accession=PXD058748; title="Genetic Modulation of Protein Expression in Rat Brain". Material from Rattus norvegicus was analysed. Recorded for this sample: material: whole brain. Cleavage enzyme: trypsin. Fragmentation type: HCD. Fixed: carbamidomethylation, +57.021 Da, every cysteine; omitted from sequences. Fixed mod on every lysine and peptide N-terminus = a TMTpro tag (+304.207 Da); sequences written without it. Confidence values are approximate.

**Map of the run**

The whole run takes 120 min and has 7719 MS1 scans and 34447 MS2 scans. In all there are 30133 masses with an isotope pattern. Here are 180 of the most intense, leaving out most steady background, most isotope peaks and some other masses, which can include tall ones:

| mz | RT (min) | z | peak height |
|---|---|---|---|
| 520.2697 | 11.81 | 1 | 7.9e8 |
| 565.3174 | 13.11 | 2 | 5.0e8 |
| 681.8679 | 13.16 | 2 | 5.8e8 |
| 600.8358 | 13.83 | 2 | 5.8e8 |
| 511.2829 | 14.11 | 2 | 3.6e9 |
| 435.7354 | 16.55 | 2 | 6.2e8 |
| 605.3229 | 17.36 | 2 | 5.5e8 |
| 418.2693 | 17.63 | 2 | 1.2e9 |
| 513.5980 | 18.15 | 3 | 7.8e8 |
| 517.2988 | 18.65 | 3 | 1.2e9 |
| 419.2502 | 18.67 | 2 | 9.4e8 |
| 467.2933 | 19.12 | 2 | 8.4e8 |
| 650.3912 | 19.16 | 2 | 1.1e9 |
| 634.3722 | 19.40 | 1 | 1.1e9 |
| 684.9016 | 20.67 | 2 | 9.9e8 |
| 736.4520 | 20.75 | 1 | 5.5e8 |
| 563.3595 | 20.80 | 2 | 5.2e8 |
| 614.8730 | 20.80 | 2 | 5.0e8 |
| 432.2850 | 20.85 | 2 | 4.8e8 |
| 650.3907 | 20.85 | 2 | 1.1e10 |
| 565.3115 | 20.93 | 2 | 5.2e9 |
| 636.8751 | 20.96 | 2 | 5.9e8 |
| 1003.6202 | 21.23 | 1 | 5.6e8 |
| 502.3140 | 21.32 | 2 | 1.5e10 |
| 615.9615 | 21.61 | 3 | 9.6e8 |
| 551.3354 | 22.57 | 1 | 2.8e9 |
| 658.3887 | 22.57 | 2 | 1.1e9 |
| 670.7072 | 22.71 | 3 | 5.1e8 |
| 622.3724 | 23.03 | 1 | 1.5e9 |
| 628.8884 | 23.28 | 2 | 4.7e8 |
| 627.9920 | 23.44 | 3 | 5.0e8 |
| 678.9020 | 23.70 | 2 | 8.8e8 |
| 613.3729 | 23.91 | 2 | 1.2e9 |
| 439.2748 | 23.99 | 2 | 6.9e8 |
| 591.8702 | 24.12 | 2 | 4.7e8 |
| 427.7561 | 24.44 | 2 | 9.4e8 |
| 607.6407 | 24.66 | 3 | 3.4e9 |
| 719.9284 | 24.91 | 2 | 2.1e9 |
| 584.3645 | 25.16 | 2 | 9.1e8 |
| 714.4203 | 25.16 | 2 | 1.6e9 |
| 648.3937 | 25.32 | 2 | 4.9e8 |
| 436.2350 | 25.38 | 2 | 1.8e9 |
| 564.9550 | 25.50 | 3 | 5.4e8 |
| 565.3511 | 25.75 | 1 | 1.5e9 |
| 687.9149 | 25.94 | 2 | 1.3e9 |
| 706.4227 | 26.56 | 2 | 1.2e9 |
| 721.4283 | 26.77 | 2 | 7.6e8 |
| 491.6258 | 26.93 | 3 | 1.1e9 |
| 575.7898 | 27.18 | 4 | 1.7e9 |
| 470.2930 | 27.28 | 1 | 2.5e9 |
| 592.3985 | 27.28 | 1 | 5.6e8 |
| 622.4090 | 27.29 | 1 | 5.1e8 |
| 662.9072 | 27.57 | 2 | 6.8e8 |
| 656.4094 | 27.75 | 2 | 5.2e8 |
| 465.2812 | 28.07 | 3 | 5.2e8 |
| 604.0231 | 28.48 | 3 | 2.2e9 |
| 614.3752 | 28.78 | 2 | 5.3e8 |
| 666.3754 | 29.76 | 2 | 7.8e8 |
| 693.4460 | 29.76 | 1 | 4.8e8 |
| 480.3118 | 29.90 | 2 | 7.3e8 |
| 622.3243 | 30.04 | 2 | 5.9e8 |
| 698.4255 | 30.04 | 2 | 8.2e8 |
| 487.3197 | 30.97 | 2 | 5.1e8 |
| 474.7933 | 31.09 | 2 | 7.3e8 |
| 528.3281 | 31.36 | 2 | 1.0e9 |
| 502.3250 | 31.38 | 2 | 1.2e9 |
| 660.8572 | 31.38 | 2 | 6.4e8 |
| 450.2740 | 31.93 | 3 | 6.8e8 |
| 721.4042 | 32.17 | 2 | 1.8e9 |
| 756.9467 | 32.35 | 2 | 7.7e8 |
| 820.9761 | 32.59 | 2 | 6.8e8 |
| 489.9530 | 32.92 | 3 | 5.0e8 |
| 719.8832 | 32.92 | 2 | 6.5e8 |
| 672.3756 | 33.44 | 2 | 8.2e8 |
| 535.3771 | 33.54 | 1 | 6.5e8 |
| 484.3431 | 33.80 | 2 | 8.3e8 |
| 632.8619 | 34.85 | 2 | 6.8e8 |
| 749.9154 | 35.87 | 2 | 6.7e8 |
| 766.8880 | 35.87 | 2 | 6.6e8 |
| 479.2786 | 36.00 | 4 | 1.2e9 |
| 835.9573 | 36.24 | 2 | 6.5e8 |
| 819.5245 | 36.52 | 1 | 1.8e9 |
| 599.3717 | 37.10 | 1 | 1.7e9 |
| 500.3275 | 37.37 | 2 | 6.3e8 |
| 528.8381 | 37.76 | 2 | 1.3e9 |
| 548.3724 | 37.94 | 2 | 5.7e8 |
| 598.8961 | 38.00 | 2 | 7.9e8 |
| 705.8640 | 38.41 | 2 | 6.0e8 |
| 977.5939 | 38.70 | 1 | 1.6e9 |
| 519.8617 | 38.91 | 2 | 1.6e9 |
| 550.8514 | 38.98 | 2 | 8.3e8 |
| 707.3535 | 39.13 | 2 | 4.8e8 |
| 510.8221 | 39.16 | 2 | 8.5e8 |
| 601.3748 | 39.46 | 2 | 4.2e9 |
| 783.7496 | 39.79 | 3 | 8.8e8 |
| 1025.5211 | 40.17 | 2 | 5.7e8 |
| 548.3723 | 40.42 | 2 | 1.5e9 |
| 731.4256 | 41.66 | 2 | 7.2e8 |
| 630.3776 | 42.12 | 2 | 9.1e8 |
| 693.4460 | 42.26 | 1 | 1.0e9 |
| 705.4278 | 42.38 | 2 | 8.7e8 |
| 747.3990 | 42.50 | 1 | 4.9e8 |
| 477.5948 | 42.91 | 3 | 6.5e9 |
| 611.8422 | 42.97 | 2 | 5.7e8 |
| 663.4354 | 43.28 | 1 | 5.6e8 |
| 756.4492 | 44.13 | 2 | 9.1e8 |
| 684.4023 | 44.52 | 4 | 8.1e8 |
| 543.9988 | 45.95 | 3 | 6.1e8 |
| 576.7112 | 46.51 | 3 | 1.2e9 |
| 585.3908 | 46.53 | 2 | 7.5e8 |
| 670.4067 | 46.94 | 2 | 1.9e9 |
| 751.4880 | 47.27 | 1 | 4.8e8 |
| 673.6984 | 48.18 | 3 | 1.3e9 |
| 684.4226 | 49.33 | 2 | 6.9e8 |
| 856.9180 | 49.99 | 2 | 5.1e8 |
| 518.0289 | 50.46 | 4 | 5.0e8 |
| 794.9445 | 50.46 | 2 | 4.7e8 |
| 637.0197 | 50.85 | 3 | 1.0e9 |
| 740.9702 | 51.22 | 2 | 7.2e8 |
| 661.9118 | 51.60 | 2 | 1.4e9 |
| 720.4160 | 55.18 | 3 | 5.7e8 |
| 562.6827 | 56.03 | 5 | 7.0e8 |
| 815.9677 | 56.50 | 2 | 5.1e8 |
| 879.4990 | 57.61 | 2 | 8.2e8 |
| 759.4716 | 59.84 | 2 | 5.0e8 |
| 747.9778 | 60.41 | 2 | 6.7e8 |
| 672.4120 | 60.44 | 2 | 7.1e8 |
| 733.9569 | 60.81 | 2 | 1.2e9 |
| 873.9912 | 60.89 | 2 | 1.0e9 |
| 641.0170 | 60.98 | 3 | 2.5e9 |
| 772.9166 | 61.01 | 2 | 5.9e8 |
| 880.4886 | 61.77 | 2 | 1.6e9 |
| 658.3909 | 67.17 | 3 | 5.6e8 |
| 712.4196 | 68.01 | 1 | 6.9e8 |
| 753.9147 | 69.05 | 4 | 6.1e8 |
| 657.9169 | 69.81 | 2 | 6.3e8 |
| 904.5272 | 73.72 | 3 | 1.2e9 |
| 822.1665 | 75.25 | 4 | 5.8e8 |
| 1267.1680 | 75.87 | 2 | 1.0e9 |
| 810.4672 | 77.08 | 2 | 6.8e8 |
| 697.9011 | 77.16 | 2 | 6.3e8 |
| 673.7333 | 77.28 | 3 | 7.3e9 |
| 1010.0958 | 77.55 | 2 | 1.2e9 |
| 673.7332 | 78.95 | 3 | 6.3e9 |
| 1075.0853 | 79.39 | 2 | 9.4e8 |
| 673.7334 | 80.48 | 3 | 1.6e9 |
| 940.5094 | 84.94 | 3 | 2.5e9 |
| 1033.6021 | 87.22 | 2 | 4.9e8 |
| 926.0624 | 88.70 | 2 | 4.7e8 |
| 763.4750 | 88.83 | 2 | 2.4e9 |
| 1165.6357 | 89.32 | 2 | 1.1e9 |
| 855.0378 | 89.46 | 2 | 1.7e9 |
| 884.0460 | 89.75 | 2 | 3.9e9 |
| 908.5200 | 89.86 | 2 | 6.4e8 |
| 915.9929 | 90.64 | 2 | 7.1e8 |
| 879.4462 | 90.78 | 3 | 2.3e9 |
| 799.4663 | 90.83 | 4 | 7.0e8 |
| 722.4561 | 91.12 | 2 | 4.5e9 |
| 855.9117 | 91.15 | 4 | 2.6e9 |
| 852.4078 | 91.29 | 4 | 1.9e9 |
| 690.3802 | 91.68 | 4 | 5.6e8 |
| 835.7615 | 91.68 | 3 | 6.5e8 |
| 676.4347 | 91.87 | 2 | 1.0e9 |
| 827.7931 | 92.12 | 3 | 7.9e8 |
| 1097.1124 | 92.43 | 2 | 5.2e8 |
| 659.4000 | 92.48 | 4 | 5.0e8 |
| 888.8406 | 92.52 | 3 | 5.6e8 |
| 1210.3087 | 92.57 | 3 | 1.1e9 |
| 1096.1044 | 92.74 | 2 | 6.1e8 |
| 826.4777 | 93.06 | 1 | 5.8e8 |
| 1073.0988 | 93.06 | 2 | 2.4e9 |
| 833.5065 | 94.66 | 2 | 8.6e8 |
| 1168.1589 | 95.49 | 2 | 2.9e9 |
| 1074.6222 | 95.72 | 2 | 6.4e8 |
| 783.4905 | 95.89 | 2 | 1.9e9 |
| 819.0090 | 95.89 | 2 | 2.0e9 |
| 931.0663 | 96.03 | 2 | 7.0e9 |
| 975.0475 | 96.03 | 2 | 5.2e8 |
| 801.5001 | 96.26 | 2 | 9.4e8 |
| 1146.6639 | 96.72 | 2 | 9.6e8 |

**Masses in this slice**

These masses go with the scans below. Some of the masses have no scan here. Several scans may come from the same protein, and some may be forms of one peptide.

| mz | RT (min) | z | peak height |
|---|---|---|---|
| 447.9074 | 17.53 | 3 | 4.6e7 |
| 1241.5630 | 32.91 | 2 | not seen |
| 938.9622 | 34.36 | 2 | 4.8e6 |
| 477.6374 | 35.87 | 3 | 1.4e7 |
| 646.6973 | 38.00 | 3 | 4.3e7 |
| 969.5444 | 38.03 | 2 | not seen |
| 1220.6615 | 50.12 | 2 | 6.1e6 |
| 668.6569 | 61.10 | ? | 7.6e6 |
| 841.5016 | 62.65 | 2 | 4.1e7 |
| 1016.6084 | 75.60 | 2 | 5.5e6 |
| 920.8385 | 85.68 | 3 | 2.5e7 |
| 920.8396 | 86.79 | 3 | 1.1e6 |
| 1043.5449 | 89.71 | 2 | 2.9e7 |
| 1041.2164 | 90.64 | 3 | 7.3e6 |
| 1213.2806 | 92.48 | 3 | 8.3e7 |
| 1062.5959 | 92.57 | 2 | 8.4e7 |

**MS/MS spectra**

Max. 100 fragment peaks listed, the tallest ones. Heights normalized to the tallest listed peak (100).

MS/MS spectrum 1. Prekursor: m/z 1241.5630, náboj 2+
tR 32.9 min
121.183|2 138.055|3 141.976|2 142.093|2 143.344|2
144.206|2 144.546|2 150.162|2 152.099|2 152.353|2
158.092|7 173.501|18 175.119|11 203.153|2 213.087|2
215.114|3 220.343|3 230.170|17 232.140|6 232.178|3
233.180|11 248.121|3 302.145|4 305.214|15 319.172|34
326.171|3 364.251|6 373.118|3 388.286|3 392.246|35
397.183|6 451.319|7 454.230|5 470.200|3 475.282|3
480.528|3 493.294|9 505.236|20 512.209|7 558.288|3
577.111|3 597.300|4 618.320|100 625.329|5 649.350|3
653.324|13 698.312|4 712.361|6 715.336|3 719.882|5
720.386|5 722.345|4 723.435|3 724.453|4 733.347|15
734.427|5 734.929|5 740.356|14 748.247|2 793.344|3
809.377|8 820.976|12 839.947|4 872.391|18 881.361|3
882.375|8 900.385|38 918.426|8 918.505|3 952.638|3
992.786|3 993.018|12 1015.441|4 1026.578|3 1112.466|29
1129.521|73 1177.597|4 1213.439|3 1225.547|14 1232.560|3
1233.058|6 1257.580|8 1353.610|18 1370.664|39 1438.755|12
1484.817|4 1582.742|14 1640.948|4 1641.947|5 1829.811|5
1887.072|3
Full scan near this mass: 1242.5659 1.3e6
Peak identities: {"y1 +R": 175.119, "y2 +G": 232.140, "y3 +S": 319.172, "y5 +GE": 505.236, "y6 +L": 618.320, "y7 +D": 733.347, "y9 +GQ": 918.426, "y11 +PN": 1129.521, "y12 +Q": 1257.580, "y13 +L": 1370.664, "y15 +PD": 1582.742, "y17 +SC": 1829.811, "b1 +S": 392.246, "b2 +T": 493.294, "b3 +C": 653.324, "b4 +S": 740.356, "b5 +C": 900.385, "b7 +PD": 1112.466, "b8 +L": 1225.547, "b9 +Q": 1353.610, "y1-NH3": 158.092, "y2-NH3": 215.114, "y3-NH3": 302.145, "y7-H2O": 715.336, "y10-NH3": 1015.441, "b2-H2O": 475.282, "b4-H2O": 722.345, "b5-H2O": 882.375, "a1": 364.251, "a3": 625.329, "a4": 712.361, "a5": 872.391, "prec-H2O++": 1232.560, "prec-NH3++": 1233.058, "int(PD)": 213.087, "int(PDL)": 326.171, "int(CPD)": 373.118, "int(QPNG)": 397.183, "int(PDLQ)": 454.230, "int(PNGQD)": 512.209, "cleaved tag": 305.214}
Interpretation: STCSCPDLQPNGQDLGESGR
ID confidence: confident
Source protein: Nardilysin (Nrdc, P47245)

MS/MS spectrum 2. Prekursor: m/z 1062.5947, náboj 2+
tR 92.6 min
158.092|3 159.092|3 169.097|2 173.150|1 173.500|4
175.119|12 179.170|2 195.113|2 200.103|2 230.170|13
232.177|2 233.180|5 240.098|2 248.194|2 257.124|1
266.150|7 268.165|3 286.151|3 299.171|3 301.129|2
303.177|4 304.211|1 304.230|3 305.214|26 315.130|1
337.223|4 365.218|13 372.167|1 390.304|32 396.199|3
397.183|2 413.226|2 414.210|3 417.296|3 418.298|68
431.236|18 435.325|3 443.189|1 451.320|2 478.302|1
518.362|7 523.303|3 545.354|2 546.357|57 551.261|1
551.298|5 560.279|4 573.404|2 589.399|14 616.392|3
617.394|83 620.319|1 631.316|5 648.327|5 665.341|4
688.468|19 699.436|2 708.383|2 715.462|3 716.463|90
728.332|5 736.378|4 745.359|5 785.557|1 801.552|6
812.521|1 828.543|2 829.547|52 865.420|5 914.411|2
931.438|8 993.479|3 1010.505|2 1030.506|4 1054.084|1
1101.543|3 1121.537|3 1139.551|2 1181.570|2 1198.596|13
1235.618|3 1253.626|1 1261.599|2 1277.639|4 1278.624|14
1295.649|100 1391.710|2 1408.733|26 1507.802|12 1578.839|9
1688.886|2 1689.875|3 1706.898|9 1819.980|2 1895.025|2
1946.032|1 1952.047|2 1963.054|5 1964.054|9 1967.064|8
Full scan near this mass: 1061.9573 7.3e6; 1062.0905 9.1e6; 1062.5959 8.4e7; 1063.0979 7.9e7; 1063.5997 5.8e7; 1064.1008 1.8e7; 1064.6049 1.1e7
Peak identities: {"y1 +R": 175.119, "y2 +Q": 303.177, "y3 +Q": 431.236, "y4 +E": 560.279, "y5 +A": 631.316, "y6 +N": 745.359, "y7 +W": 931.438, "y8 +V": 1030.506, "y9 +A": 1101.543, "y10 +P": 1198.596, "y11 +P": 1295.649, "y11++": 648.327, "y12 +L": 1408.733, "y13 +V": 1507.802, "y14 +A": 1578.839, "y15 +Q": 1706.898, "b1 +L": 418.298, "b2 +Q": 546.357, "b3 +A": 617.394, "b4 +V": 716.463, "b5 +L": 829.547, "y1-NH3": 158.092, "y2-NH3": 286.151, "y3-H2O": 413.226, "y3-NH3": 414.210, "y6-NH3": 728.332, "y7-NH3": 914.411, "y10-NH3": 1181.570, "y11-H2O": 1277.639, "y11-NH3": 1278.624, "y12-NH3": 1391.710, "y15-H2O": 1688.886, "y15-NH3": 1689.875, "b4-NH3": 699.436, "b5-NH3": 812.521, "a1": 390.304, "a2": 518.362, "a3": 589.399, "a4": 688.468, "a5": 801.552, "prec-NH3++": 1054.084, "int(PA)": 169.097, "int(PP)": 195.113, "int(QA)": 200.103, "int(QQ)": 257.124, "int(PPA)": 266.150, "int(PAV)": 268.165, "int(QAV)": 299.171, "int(WN)": 301.129, "int(NAE)": 315.130, "int(PPAV)": 365.218, "int(WNA)": 372.167, "int(NAEQ)": 443.189, "int(PPAVW)": 551.298, "int(PPAVWN)": 665.341, "imm W": 159.092, "cleaved tag": 305.214}
Interpretation: LQAVLPPAVWNAEQQR
ID confidence: confident
Source protein: SH3-containing GRB2-like protein 3-interacting protein 1 (Sgip1, P0DJJ3)

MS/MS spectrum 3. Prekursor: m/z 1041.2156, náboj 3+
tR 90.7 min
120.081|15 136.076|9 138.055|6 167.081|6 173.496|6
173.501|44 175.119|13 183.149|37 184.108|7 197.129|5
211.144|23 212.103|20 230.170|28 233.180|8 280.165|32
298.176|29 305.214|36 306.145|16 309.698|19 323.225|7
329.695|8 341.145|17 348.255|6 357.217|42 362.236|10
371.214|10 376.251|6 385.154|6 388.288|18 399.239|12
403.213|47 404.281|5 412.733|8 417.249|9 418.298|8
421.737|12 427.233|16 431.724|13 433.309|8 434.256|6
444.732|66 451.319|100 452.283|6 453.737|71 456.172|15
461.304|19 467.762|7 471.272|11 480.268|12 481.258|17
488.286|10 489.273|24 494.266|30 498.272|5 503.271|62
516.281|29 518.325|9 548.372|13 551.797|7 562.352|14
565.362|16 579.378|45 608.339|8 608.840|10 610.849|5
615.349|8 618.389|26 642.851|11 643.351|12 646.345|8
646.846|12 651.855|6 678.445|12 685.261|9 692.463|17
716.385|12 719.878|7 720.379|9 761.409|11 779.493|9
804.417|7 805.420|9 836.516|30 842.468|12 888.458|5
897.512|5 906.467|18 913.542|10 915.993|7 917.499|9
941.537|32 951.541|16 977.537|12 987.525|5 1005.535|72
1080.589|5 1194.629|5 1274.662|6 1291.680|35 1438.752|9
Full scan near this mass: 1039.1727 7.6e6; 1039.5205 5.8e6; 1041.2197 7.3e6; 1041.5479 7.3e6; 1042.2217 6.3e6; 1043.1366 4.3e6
Peak identities: {"y1 +K": 451.319, "y2 +Q": 579.378, "y3 +L": 692.463, "y4 +S": 779.493, "y5 +G": 836.516, "y6 +D": 951.541, "y7 +E": 1080.589, "y8 +N": 1194.629, "y9 +P": 1291.680, "y9++": 646.345, "y10 +F": 1438.752, "y10++": 719.878, "b1 +G": 362.236, "b2 +V": 461.304, "b3 +G": 518.325, "y2-NH3": 562.352, "y6-NH3++": 467.762, "y9-NH3": 1274.662, "b6-CH4SO": 805.420, "b7-CH4SO": 906.467, "b8-CH4SO": 1005.535, "a2": 433.309, "int(TVP-H2O)": 280.165, "int(TVP)": 298.176, "int(SFA)": 306.145, "int(PNE)": 341.145, "int(PNED)": 456.172, "int(PISFA)": 516.281, "int(PISFAV)": 615.349, "imm F": 120.081, "cleaved tag": 305.214, "y9++ isotope": 646.846, "y10++ isotope": 720.379}
Interpretation: GVGM[Oxidation]GM[Oxidation]TVPISFAVFPNEDGSLQK
ID confidence: confident
Source protein: Heme-binding protein 1 (Hebp1, A0A9K3Y6Z3)

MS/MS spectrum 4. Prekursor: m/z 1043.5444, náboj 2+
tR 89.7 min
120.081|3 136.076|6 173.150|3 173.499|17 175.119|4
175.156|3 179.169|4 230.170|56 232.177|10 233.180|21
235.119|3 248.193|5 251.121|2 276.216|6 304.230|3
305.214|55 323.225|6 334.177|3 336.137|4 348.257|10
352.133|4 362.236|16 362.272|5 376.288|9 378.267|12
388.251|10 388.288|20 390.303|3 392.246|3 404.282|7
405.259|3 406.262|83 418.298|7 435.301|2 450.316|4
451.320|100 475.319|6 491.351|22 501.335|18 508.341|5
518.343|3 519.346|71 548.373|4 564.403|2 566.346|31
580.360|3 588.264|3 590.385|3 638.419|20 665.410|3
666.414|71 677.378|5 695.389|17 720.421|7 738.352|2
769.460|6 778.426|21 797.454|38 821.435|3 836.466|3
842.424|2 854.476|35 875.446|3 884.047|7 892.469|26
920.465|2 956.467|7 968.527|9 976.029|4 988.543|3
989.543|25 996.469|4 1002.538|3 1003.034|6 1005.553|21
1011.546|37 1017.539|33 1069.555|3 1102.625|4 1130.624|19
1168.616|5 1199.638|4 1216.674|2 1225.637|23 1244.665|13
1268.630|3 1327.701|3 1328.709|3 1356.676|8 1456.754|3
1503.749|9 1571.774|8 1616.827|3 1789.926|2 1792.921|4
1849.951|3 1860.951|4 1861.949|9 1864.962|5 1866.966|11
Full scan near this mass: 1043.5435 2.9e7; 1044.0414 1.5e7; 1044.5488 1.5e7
Peak identities: {"y1 +K": 451.320, "y2 +D": 566.346, "y3 +E": 695.389, "y4 +M[Oxidation]": 842.424, "y5 +N": 956.467, "y6 +L": 1069.555, "b1 +T": 406.262, "b2 +I": 519.346, "b3 +F": 666.414, "b4 +M": 797.454, "b5 +G": 854.476, "b6 +Y": 1017.539, "b7 +L": 1130.624, "b8 +N": 1244.665, "y3-H2O": 677.378, "y4-CH4SO": 778.426, "y5-CH4SO": 892.469, "y6-CH4SO": 1005.553, "y7-CH4SO": 1168.616, "y8-CH4SO": 1225.637, "y9-CH4SO": 1356.676, "y10-CH4SO": 1503.749, "y11-CH4SO": 1616.827, "b2-H2O": 501.335, "b5-H2O": 836.466, "b9-CH4SO": 1327.701, "b10-CH4SO": 1456.754, "b11-CH4SO": 1571.774, "a1": 378.267, "a2": 491.351, "a3": 638.419, "a4": 769.460, "a6": 989.543, "a7": 1102.625, "a8": 1216.674, "prec-CH4SO++": 1011.546, "int(GYL)": 334.177, "int(FMG)": 336.137, "int(MGY)": 352.133, "imm F": 120.081, "imm Y": 136.076, "cleaved tag": 305.214, "b9-CH4SO isotope": 1328.709}
Interpretation: TIFMGYLNM[Oxidation]EDK
ID confidence: confident
Source protein: Long-chain-fatty-acid--CoA ligase ACSBG1 (Acsbg1, Q924N5)

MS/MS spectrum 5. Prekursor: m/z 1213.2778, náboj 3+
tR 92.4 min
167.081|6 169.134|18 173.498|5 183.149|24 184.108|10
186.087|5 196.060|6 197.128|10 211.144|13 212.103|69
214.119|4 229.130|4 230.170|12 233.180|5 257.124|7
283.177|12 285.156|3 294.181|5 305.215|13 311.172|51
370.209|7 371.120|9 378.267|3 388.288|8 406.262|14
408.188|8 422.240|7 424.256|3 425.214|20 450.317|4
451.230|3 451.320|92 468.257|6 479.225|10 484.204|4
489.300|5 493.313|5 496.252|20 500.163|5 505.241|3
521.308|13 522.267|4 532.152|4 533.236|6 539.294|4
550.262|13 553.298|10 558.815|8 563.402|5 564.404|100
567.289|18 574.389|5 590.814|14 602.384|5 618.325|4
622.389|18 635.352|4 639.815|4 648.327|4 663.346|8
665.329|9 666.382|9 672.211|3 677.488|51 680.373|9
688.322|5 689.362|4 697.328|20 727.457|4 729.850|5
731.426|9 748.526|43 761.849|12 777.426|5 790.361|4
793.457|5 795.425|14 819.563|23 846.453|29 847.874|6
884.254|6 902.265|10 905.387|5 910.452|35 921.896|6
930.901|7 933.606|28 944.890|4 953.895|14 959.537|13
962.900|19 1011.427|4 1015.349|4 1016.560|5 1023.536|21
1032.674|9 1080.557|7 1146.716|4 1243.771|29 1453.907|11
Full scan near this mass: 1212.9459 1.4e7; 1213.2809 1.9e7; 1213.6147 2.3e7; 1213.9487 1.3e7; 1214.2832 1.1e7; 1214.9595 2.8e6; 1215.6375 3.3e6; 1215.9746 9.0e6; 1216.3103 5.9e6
Peak identities: {"y1 +K": 451.320, "y2 +L": 564.404, "y3 +I": 677.488, "y4 +A": 748.526, "y5 +A": 819.563, "y6 +N": 933.606, "y7 +V": 1032.674, "y8 +N": 1146.716, "y9 +P": 1243.771, "y9++": 622.389, "y11 +PL": 1453.907, "y11++": 727.457, "b1 +T": 406.262, "b2 +M[Oxidation]": 553.298, "b3 +L": 666.382, "b4 +E": 795.425, "b5 +D": 910.452, "b6 +L": 1023.536, "b7 +G": 1080.557, "b2-CH4SO": 489.300, "b3-CH4SO": 602.384, "b4-CH4SO": 731.426, "b5-CH4SO": 846.453, "b6-CH4SO": 959.537, "b7-CH4SO": 1016.560, "a1": 378.267, "int(PV-CO)": 169.134, "int(PL-CO)": 183.149, "int(PN-CO)": 184.108, "int(NA)": 186.087, "int(PV)": 197.128, "int(PL)": 211.144, "int(PN)": 212.103, "int(NV)": 214.119, "int(NAA)": 257.124, "int(VNA)": 285.156, "int(PVP)": 294.181, "int(PNV)": 311.172, "int(NAAI)": 370.209, "int(PLPN)": 422.240, "int(LPNV)": 424.256, "int(PNVN)": 425.214, "int(PNVNA)": 496.252, "int(PLPNV)": 521.308, "int(PNVNAA)": 567.289, "int(PLPNVN)": 635.352, "cleaved tag": 305.215}
Interpretation: TM[Oxidation]LEDLGM[Oxidation]DDEGDDDPVPLPNVNAAILK
ID confidence: confident
Source protein: S-phase kinase-associated protein 1 (Skp1, Q6PEC4)

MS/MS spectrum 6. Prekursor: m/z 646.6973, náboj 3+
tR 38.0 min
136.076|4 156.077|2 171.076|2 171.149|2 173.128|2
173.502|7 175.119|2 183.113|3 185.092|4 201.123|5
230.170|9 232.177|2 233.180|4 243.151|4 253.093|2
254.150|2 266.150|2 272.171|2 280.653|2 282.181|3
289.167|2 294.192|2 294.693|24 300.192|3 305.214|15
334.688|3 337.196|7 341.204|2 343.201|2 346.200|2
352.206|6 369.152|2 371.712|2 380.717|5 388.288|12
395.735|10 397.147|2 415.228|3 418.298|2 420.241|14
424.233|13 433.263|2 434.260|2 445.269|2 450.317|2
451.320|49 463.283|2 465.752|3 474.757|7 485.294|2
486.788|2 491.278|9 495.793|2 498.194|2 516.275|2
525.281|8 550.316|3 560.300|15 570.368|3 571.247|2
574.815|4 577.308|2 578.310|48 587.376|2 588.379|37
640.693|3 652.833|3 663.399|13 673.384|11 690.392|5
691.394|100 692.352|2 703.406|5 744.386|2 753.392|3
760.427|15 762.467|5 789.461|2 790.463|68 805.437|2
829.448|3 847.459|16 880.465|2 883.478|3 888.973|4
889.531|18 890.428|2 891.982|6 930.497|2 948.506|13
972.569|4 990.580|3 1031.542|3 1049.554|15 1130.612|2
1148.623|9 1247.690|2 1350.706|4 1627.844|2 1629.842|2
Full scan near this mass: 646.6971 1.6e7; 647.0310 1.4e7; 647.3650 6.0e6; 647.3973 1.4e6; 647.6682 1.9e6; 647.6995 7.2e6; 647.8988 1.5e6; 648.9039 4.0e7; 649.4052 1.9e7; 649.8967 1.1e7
Peak identities: {"y1 +K": 451.320, "y2 +H": 588.379, "y2++": 294.693, "y3 +D": 703.406, "y3++": 352.206, "y4 +G": 760.427, "y4++": 380.717, "y5 +S": 847.459, "y5++": 424.233, "y6 +T": 948.506, "y6++": 474.757, "y7 +T": 1049.554, "y7++": 525.281, "y8 +V": 1148.623, "y8++": 574.815, "y9 +V": 1247.690, "b1 +D": 420.241, "b2 +A": 491.278, "b3 +S": 578.310, "b4 +L": 691.394, "b5 +V": 790.463, "b6 +V": 889.531, "b7 +T": 990.580, "b11": 1350.706, "b12++ +H": 744.386, "y2-H2O": 570.368, "y3-H2O++": 343.201, "y4-H2O++": 371.712, "y5-H2O": 829.448, "y5-H2O++": 415.228, "y6-H2O": 930.497, "y6-H2O++": 465.752, "y7-H2O": 1031.542, "y7-H2O++": 516.275, "y8-H2O": 1130.612, "b3-H2O": 560.300, "b4-H2O": 673.384, "b7-H2O": 972.569, "a2": 463.283, "a3": 550.316, "a4": 663.399, "a5": 762.467, "prec-H2O+++": 640.693, "int(SL-CO)": 173.128, "int(SL-H2O)": 183.113, "int(SL)": 201.123, "int(DH)": 253.093, "int(SLV-H2O)": 282.181, "int(SLV)": 300.192, "int(SGDH)": 397.147, "cleaved tag": 305.214}
Interpretation: DASLVVTTSGDHK
ID confidence: confident
Source protein: Angio-associated, migratory cell protein (Aamp, G3V7V2)

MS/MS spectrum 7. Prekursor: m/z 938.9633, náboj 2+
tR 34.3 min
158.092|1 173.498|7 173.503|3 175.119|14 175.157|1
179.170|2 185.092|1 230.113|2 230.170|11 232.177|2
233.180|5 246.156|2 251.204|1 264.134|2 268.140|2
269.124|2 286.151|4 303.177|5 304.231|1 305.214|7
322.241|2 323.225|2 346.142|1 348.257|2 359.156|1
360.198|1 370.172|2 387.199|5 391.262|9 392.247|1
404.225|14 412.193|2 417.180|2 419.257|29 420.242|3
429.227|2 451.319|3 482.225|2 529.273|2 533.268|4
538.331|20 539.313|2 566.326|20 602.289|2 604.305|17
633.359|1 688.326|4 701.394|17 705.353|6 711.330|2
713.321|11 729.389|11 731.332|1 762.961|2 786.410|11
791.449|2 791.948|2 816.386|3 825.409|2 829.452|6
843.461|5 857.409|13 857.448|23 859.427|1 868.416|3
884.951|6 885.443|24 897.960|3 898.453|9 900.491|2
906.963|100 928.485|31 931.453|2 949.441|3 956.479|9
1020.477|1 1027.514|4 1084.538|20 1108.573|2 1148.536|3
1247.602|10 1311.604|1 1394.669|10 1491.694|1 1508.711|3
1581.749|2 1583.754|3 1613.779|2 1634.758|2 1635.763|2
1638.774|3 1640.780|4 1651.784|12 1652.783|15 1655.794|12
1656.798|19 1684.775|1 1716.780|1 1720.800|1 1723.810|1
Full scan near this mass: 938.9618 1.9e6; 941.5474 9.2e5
Peak identities: {"y1 +R": 175.119, "y2 +Q": 303.177, "y3 +T": 404.225, "y4 +E": 533.268, "y5 +A": 604.305, "y6 +T": 705.353, "y8 +PM[Oxidation]": 949.441, "y9 +A": 1020.477, "y11 +GA": 1148.536, "y12 +Y": 1311.604, "b1 +N": 419.257, "b2 +F": 566.326, "b3 +Y": 729.389, "b4 +G": 786.410, "b5 +A": 857.448, "b6 +A": 928.485, "y1-NH3": 158.092, "y2-NH3": 286.151, "y3-NH3": 387.199, "y6-NH3": 688.326, "y8-CH4SO": 885.443, "y9-CH4SO": 956.479, "y10-CH4SO": 1027.514, "y11-CH4SO": 1084.538, "y12-CH4SO": 1247.602, "y13-CH4SO": 1394.669, "b8-CH4SO": 1108.573, "a1": 391.262, "a2": 538.331, "a3": 701.394, "a5": 829.452, "a6": 900.491, "prec-CH4SO++": 906.963, "int(PM[Oxidation]T)": 346.142, "int(ETQ)": 359.156, "int(APM[Oxidation]T)": 417.180, "cleaved tag": 305.214}
Interpretation: NFYGAAPM[Oxidation]TAETQR
ID confidence: confident
Source protein: Long-chain-fatty-acid--CoA ligase ACSBG1 (Acsbg1, Q924N5)

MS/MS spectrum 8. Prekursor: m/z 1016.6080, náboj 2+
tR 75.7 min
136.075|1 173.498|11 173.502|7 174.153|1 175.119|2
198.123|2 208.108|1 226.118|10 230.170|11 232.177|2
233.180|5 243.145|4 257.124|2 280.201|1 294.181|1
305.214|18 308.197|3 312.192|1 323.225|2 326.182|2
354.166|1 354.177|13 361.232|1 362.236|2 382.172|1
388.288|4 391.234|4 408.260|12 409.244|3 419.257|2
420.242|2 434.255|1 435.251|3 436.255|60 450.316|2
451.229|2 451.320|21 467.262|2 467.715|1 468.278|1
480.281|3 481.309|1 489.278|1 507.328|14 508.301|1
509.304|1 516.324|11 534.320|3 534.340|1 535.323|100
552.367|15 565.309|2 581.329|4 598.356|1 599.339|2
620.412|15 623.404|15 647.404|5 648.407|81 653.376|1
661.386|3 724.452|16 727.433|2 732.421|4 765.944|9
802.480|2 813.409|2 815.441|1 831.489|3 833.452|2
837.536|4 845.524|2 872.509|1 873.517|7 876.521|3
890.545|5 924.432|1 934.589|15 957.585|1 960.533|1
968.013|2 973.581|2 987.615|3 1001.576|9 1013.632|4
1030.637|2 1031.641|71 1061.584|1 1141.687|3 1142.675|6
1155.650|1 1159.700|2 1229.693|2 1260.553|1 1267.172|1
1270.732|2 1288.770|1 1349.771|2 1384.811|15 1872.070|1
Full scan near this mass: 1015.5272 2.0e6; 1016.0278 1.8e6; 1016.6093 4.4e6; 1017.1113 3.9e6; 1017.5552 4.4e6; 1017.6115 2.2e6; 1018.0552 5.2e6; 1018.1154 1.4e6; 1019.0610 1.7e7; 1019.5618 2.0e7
Peak identities: {"y1 +K": 451.320, "y2 +T": 552.367, "y3 +A": 623.404, "y4 +T": 724.452, "y5 +L": 837.536, "y6 +P": 934.589, "y7 +P": 1031.641, "y7++": 516.324, "y8 +Q": 1159.700, "y10 +PQ": 1384.811, "b1 +M": 436.255, "b2 +V": 535.323, "b3 +I": 648.407, "b5 +PQ": 873.517, "b6 +Q": 1001.576, "y7-H2O": 1013.632, "y8-H2O": 1141.687, "y8-NH3": 1142.675, "y9-NH3": 1270.732, "a1": 408.260, "a2": 507.328, "a3": 620.412, "a5": 845.524, "a6": 973.581, "int(PQ-CO)": 198.123, "int(PQ)": 226.118, "int(QQ)": 257.124, "int(PLT-H2O)": 294.181, "int(PPL)": 308.197, "int(PLT)": 312.192, "int(PQQ)": 354.177, "int(PPLT)": 409.244, "int(PQQP)": 451.229, "int(IPQQ)": 467.262, "int(PPLTA)": 480.281, "int(PPLTAT)": 581.329, "cleaved tag": 305.214}
Interpretation: MVIPQQPPLTATK
ID confidence: confident
Source protein: Lipoma-preferred partner homolog (Lpp, Q5XI07)

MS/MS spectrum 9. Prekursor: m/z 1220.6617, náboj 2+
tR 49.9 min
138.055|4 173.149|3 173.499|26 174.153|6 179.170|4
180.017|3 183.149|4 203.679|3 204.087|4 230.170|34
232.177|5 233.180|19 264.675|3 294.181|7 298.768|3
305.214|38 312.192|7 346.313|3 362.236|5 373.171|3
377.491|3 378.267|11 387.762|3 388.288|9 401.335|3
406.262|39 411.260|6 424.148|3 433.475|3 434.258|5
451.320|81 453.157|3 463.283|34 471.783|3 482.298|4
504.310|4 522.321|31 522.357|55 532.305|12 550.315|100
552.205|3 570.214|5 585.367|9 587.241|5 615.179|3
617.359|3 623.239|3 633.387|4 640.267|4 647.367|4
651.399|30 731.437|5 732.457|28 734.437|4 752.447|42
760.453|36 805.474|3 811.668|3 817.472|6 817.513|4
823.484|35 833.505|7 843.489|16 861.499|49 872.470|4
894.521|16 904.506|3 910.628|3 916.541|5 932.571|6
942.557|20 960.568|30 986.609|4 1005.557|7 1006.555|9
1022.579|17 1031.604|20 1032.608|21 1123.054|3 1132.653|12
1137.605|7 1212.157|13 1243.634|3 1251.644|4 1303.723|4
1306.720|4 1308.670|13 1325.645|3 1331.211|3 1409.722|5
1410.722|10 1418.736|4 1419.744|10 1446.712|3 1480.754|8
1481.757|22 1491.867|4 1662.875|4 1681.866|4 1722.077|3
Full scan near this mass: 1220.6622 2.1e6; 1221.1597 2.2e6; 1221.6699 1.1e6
Peak identities: {"y1 +K": 451.320, "y2 +A": 522.357, "y3 +E": 651.399, "y4 +T": 752.447, "y5 +A": 823.484, "y6 +A": 894.521, "y7 +Q": 1022.579, "y8 +D": 1137.605, "y9 +N": 1251.644, "y10 +G": 1308.670, "y11 +T": 1409.722, "y12 +A": 1480.754, "b1 +T": 406.262, "b2 +G": 463.283, "b3 +S": 550.315, "b4 +P": 647.367, "b5 +L": 760.453, "b6 +T": 861.499, "b7 +V": 960.568, "b8 +A": 1031.604, "b9 +T": 1132.653, "b11 +GN": 1303.723, "b12 +D": 1418.736, "y3-H2O": 633.387, "y4-H2O": 734.437, "y5-H2O": 805.474, "y7-NH3": 1005.557, "y14-H2O": 1662.875, "b3-H2O": 532.305, "b6-H2O": 843.489, "b7-H2O": 942.557, "a1": 378.267, "a3": 522.321, "a5": 732.457, "a6": 833.505, "a7": 932.571, "prec-NH3++": 1212.157, "int(PLT-H2O)": 294.181, "int(PLT)": 312.192, "int(AATE)": 373.171, "int(PLTV)": 411.260, "int(PLTVA)": 482.298, "cleaved tag": 305.214, "y7-NH3 isotope": 1006.555, "b8 isotope": 1032.608}
Interpretation: TGSPLTVATGNDQAATEAK
ID confidence: confident
Source protein: SH3-containing GRB2-like protein 3-interacting protein 1 (Sgip1, P0DJJ3)

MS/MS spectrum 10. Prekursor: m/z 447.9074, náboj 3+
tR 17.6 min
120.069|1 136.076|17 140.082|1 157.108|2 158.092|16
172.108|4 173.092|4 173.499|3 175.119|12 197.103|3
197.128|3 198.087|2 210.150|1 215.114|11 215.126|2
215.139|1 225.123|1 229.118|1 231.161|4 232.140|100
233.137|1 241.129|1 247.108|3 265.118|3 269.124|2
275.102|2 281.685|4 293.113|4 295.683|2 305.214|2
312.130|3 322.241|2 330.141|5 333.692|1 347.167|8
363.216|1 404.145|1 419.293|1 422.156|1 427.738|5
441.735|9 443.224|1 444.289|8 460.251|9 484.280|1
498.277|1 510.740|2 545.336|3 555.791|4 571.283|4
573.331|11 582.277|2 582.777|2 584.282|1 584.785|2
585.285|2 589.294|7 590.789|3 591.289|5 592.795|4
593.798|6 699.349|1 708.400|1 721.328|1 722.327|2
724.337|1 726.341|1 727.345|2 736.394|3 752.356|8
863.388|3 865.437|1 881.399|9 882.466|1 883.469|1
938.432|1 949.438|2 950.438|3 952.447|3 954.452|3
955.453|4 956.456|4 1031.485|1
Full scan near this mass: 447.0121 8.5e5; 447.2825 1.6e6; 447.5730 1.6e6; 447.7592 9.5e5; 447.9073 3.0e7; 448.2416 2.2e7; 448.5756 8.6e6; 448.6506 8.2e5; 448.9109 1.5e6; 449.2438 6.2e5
Peak identities: {"y1 +R": 175.119, "y2 +G": 232.140, "y3 +D": 347.167, "y4 +I": 460.251, "y5 +E": 589.294, "y5+++": 197.103, "y6 +Y": 752.356, "y7 +E": 881.399, "b1++ +R": 231.161, "b2++ +E": 295.683, "b4 +YE": 882.466, "b4++": 441.735, "b5++ +I": 498.277, "b6++ +D": 555.791, "y1-H2O": 157.108, "y1-NH3": 158.092, "y2-NH3": 215.114, "y3-NH3": 330.141, "y4-NH3": 443.224, "y5-H2O": 571.283, "y7-H2O": 863.388, "b2-NH3": 573.331, "b3-NH3": 736.394, "b4-NH3": 865.437, "int(ID)": 229.118, "int(EY-CO)": 265.118, "int(EY-H2O)": 275.102, "int(EY)": 293.113, "int(EYE-H2O)": 404.145, "int(EYE)": 422.156, "imm Y": 136.076, "cleaved tag": 305.214, "b4 isotope": 883.469}
Interpretation: REYEIDGR
ID confidence: confident
Source protein: Disks large homolog 4 (Dlg4, P31016)

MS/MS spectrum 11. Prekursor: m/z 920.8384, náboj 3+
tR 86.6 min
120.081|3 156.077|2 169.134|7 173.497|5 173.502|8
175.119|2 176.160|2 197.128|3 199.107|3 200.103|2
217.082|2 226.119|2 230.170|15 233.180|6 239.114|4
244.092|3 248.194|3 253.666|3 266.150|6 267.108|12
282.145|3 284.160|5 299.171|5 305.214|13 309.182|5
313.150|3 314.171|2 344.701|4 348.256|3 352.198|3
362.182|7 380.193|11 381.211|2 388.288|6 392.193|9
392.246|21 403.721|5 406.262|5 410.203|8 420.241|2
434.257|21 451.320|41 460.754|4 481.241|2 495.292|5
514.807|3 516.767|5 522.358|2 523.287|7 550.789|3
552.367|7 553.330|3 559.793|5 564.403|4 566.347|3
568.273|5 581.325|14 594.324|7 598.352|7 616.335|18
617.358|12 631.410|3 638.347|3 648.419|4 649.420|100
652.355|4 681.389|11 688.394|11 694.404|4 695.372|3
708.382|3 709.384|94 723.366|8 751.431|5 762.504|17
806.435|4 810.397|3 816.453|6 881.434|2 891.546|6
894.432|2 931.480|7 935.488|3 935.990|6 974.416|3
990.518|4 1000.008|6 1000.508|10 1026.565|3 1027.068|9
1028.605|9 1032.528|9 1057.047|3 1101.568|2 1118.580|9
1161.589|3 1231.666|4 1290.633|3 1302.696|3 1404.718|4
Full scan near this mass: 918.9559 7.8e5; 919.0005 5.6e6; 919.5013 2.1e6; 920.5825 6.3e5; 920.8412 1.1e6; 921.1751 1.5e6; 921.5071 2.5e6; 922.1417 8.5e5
Peak identities: {"y1 +K": 451.320, "y2 +T": 552.367, "y3 +P": 649.420, "y4 +I": 762.504, "y5 +E": 891.546, "y6 +H": 1028.605, "y6++": 514.807, "y16++": 1026.565, "b1 +E": 434.257, "b2 +F": 581.325, "b3 +Q": 709.384, "b4 +P": 806.435, "b6 +PS": 990.518, "b7 +Q": 1118.580, "b8 +I": 1231.666, "b9 +A": 1302.696, "b14++": 935.488, "b15++ +E": 1000.008, "y3-H2O": 631.410, "a1": 406.262, "a2": 553.330, "a3": 681.389, "int(PT)": 199.107, "int(ES)": 217.082, "int(QP)": 226.119, "int(HE-CO)": 239.114, "int(HE)": 267.108, "int(PPS)": 282.145, "int(PSQ)": 313.150, "int(IAE)": 314.171, "int(TIH)": 352.198, "int(IHE-H2O)": 362.182, "int(IHE)": 380.193, "int(QPPS)": 410.203, "int(TIHE)": 481.241, "int(PPSQI)": 523.287, "int(PPSQIA)": 594.324, "imm F": 120.081, "cleaved tag": 305.214, "b15++ isotope": 1000.508}
Interpretation: EFQPPSQIAESTIHEIPTK
ID confidence: confident
Source protein: Centrosomal protein 170 (Cep170, A0A0G2K315)

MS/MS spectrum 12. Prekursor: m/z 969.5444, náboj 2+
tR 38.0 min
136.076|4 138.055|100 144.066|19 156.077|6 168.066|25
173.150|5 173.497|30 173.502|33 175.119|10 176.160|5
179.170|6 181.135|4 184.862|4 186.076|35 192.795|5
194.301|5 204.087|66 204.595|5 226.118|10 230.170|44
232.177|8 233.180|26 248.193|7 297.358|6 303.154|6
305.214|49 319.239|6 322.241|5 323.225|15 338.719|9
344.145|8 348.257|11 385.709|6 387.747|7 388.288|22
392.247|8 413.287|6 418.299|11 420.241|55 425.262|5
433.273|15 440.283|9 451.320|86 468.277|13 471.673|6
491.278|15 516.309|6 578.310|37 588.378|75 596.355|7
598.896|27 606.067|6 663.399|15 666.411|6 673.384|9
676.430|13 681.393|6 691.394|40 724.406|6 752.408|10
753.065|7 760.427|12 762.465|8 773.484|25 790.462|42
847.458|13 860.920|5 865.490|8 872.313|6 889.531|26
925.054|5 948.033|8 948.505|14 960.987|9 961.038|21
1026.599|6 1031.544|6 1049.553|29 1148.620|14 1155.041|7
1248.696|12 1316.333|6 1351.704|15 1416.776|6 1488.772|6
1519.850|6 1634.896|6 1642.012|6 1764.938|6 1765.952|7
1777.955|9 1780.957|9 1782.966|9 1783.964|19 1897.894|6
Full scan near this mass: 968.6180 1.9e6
Same neutral mass as scan 6, at another charge and at about the same time. Recurring here: that scan's b6, y1, y2, y4, y5, y6, y7 and y8.
Peak identities: {"y1 +K": 451.320, "y2 +H": 588.378, "y4 +GD": 760.427, "y5 +S": 847.458, "y6 +T": 948.505, "y7 +T": 1049.553, "y8 +V": 1148.620, "y11++ +SLV": 724.406, "b1 +D": 420.241, "b2 +A": 491.278, "b3 +S": 578.310, "b4 +L": 691.394, "b5 +V": 790.462, "b6 +V": 889.531, "y7-H2O": 1031.544, "b4-H2O": 673.384, "a1": 392.247, "a4": 663.399, "a5": 762.465, "cleaved tag": 305.214}
Interpretation: DASLVVTTSGDHK
ID confidence: confident
Source protein: Angio-associated, migratory cell protein (Aamp, G3V7V2)

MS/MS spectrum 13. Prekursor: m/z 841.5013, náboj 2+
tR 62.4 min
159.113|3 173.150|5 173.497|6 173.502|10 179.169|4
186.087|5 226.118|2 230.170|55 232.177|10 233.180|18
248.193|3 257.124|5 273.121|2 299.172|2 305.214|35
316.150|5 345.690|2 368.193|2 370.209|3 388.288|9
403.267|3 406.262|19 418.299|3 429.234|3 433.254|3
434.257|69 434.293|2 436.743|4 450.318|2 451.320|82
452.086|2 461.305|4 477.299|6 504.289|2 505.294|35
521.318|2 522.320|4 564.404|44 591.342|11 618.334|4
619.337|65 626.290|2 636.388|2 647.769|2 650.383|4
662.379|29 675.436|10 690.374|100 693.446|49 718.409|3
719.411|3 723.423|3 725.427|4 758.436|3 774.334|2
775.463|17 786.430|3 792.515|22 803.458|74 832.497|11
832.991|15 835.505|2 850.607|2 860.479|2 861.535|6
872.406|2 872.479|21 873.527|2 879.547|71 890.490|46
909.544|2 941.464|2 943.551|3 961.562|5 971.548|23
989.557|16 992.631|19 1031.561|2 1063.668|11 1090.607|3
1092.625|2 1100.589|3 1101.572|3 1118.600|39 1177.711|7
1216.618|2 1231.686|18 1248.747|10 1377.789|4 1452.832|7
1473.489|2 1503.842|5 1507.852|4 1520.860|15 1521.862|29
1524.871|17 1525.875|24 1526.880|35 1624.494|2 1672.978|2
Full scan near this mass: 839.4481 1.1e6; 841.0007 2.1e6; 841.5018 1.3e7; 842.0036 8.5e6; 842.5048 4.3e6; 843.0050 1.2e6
Peak identities: {"y1 +K": 451.320, "y2 +L": 564.404, "y3 +E": 693.446, "y4 +V": 792.515, "y5 +S": 879.547, "y6 +I": 992.631, "y7 +A": 1063.668, "y8 +N": 1177.711, "y9 +A": 1248.747, "b1 +E": 434.257, "b2 +A": 505.294, "b3 +N": 619.337, "b4 +A": 690.374, "b5 +I": 803.458, "b6 +S": 890.490, "b7 +V": 989.557, "b8 +E": 1118.600, "b9 +L": 1231.686, "y1-NH3": 434.293, "y3-H2O": 675.436, "y5-H2O": 861.535, "b5-NH3": 786.430, "b6-H2O": 872.479, "b7-H2O": 971.548, "b8-H2O": 1100.589, "b8-NH3": 1101.572, "a1": 406.262, "a2": 477.299, "a3": 591.342, "a4": 662.379, "a5": 775.463, "a7": 961.562, "a8": 1090.607, "prec-H2O++": 832.497, "prec-NH3++": 832.991, "int(AN)": 186.087, "int(ANA)": 257.124, "int(NAI)": 299.172, "int(SVE)": 316.150, "int(ANAI)": 370.209, "int(ISVE)": 429.234, "cleaved tag": 305.214}
Interpretation: EANAISVELK
ID confidence: confident
Source protein: Kinesin-like protein KIF1A (Kif1a, F1M4A4) (or a close relative)

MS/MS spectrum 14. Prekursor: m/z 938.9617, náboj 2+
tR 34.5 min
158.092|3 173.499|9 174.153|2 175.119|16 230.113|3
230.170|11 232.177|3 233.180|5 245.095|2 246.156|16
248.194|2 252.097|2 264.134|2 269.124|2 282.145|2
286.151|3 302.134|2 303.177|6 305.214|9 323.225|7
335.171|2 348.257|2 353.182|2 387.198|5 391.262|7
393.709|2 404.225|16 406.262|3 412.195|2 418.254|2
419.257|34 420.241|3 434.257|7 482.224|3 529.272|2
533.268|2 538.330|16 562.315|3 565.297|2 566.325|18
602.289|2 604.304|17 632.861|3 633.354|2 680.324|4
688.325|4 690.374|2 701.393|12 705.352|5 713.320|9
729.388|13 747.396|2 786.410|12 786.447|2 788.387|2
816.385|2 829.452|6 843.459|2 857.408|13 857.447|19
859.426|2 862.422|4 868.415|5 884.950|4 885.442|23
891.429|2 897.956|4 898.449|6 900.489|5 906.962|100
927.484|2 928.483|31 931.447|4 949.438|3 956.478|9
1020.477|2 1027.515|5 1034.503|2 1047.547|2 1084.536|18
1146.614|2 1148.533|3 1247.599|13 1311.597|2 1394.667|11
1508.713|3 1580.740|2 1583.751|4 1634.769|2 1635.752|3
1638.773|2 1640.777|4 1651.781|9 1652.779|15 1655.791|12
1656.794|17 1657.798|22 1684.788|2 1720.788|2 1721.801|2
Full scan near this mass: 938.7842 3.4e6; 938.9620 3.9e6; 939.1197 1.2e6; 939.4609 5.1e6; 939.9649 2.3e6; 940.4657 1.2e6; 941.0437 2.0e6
The same precursor as scan 7 and at about the same time. The peaks in common include scan 7's y3, y4, y5, y6, y8, y9, y11 and y12.
Peak identities: {"y1 +R": 175.119, "y2 +Q": 303.177, "y3 +T": 404.225, "y4 +E": 533.268, "y5 +A": 604.304, "y6 +T": 705.352, "y8 +PM[Oxidation]": 949.438, "y9 +A": 1020.477, "y11 +GA": 1148.533, "y12 +Y": 1311.597, "b1 +N": 419.257, "b2 +F": 566.325, "b3 +Y": 729.388, "b4 +G": 786.410, "b5 +A": 857.447, "b6 +A": 928.483, "y1-NH3": 158.092, "y2-NH3": 286.151, "y3-NH3": 387.198, "y6-NH3": 688.325, "y7-CH4SO": 788.387, "y8-CH4SO": 885.442, "y9-CH4SO": 956.478, "y10-CH4SO": 1027.515, "y11-CH4SO": 1084.536, "y12-CH4SO": 1247.599, "y13-CH4SO": 1394.667, "b13-H2O": 1684.788, "a1": 391.262, "a2": 538.330, "a3": 701.393, "a5": 829.452, "a6": 900.489, "prec-CH4SO++": 906.962, "int(TAE)": 302.134, "cleaved tag": 305.214}
Interpretation: NFYGAAPM[Oxidation]TAETQR
ID confidence: confident
Source protein: Long-chain-fatty-acid--CoA ligase ACSBG1 (Acsbg1, Q924N5)

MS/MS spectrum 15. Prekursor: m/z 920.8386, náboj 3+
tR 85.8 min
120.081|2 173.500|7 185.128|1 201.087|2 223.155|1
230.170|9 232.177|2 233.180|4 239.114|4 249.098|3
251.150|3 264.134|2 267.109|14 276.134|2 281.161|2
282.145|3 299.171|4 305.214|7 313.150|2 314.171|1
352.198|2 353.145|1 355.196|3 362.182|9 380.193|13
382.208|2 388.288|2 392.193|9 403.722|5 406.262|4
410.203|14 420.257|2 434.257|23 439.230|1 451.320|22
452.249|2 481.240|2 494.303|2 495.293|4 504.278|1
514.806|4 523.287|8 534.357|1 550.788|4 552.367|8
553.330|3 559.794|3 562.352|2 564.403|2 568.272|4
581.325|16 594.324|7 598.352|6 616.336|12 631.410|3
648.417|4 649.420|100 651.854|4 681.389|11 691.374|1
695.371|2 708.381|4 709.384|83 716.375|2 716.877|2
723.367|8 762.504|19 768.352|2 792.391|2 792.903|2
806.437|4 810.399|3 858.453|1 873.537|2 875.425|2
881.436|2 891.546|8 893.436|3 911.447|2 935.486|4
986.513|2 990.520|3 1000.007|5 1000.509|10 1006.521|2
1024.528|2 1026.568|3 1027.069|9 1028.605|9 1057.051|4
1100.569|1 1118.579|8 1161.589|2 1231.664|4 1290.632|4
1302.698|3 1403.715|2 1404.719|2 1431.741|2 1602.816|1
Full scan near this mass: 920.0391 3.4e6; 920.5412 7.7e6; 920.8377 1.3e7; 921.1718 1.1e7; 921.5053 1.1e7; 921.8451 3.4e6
Same precursor as scan 11. Recurring here: that scan's y1, y2, y3, y4, y5, y6, y6++ and y16++.
Peak identities: {"y1 +K": 451.320, "y2 +T": 552.367, "y3 +P": 649.420, "y4 +I": 762.504, "y5 +E": 891.546, "y6 +H": 1028.605, "y6++": 514.806, "y16++": 1026.568, "b1 +E": 434.257, "b2 +F": 581.325, "b3 +Q": 709.384, "b4 +P": 806.437, "b6 +PS": 990.520, "b7 +Q": 1118.579, "b8 +I": 1231.664, "b9 +A": 1302.698, "b10 +E": 1431.741, "b14++": 935.486, "b15++ +E": 1000.007, "y2-H2O": 534.357, "y3-H2O": 631.410, "y5-H2O": 873.537, "b3-H2O": 691.374, "b7-H2O": 1100.569, "a1": 406.262, "a2": 553.330, "a3": 681.389, "int(IA)": 185.128, "int(AE)": 201.087, "int(IH-CO)": 223.155, "int(HE-CO)": 239.114, "int(HE-H2O)": 249.098, "int(IH)": 251.150, "int(PPS-H2O)": 264.134, "int(HE)": 267.109, "int(FQ)": 276.134, "int(PPS)": 282.145, "int(PSQ)": 313.150, "int(IAE)": 314.171, "int(TIH)": 352.198, "int(IHE-H2O)": 362.182, "int(IHE)": 380.193, "int(QPPS)": 410.203, "int(STIH)": 439.230, "int(TIHE)": 481.240, "int(PPSQI)": 523.287, "int(PPSQIA)": 594.324, "imm F": 120.081, "cleaved tag": 305.214, "b15++ isotope": 1000.509}
Interpretation: EFQPPSQIAESTIHEIPTK
ID confidence: confident
Source protein: Centrosomal protein 170 (Cep170, A0A0G2K315)

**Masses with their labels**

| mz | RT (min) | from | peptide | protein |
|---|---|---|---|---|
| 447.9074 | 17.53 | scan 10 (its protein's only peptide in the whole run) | REYEIDGR | Dlg4 (rests on one peptide) |
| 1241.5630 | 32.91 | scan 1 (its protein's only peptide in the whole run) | STCSCPDLQPNGQDLGESGR | Nrdc (rests on one peptide) |
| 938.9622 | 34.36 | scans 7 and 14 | NFYGAAPM[Oxidation]TAETQR | Acsbg1 |
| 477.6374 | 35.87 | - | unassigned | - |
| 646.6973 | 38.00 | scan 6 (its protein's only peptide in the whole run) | DASLVVTTSGDHK | Aamp (rests on one peptide) |
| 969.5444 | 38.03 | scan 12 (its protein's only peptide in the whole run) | DASLVVTTSGDHK | Aamp (rests on one peptide) |
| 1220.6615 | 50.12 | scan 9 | TGSPLTVATGNDQAATEAK | Sgip1 |
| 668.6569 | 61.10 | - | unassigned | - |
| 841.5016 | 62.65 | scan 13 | EANAISVELK | Kif1a (or a close relative) |
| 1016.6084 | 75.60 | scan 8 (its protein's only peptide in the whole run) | MVIPQQPPLTATK | Lpp (rests on one peptide) |
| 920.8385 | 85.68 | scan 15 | EFQPPSQIAESTIHEIPTK | Cep170 |
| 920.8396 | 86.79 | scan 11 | EFQPPSQIAESTIHEIPTK | Cep170 |
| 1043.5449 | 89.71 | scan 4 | TIFMGYLNM[Oxidation]EDK | Acsbg1 |
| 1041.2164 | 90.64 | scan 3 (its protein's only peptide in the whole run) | GVGM[Oxidation]GM[Oxidation]TVPISFAVFPNEDGSLQK | Hebp1 (rests on one peptide) |
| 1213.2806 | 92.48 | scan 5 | TM[Oxidation]LEDLGM[Oxidation]DDEGDDDPVPLPNVNAAILK | Skp1 |
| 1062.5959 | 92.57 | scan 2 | LQAVLPPAVWNAEQQR | Sgip1 |

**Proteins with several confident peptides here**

- Scans 2 and 9: 2 peptides of SH3-containing GRB2-like protein 3-interacting protein 1 (Sgip1, P0DJJ3). These scans cover residues 263-281 and 735-750 of its 827 residues.
- Scans 4, 7 and 14: 2 peptides of Long-chain-fatty-acid--CoA ligase ACSBG1 (Acsbg1, Q924N5). These scans cover residues 445-458 and 521-532 of its 721 residues.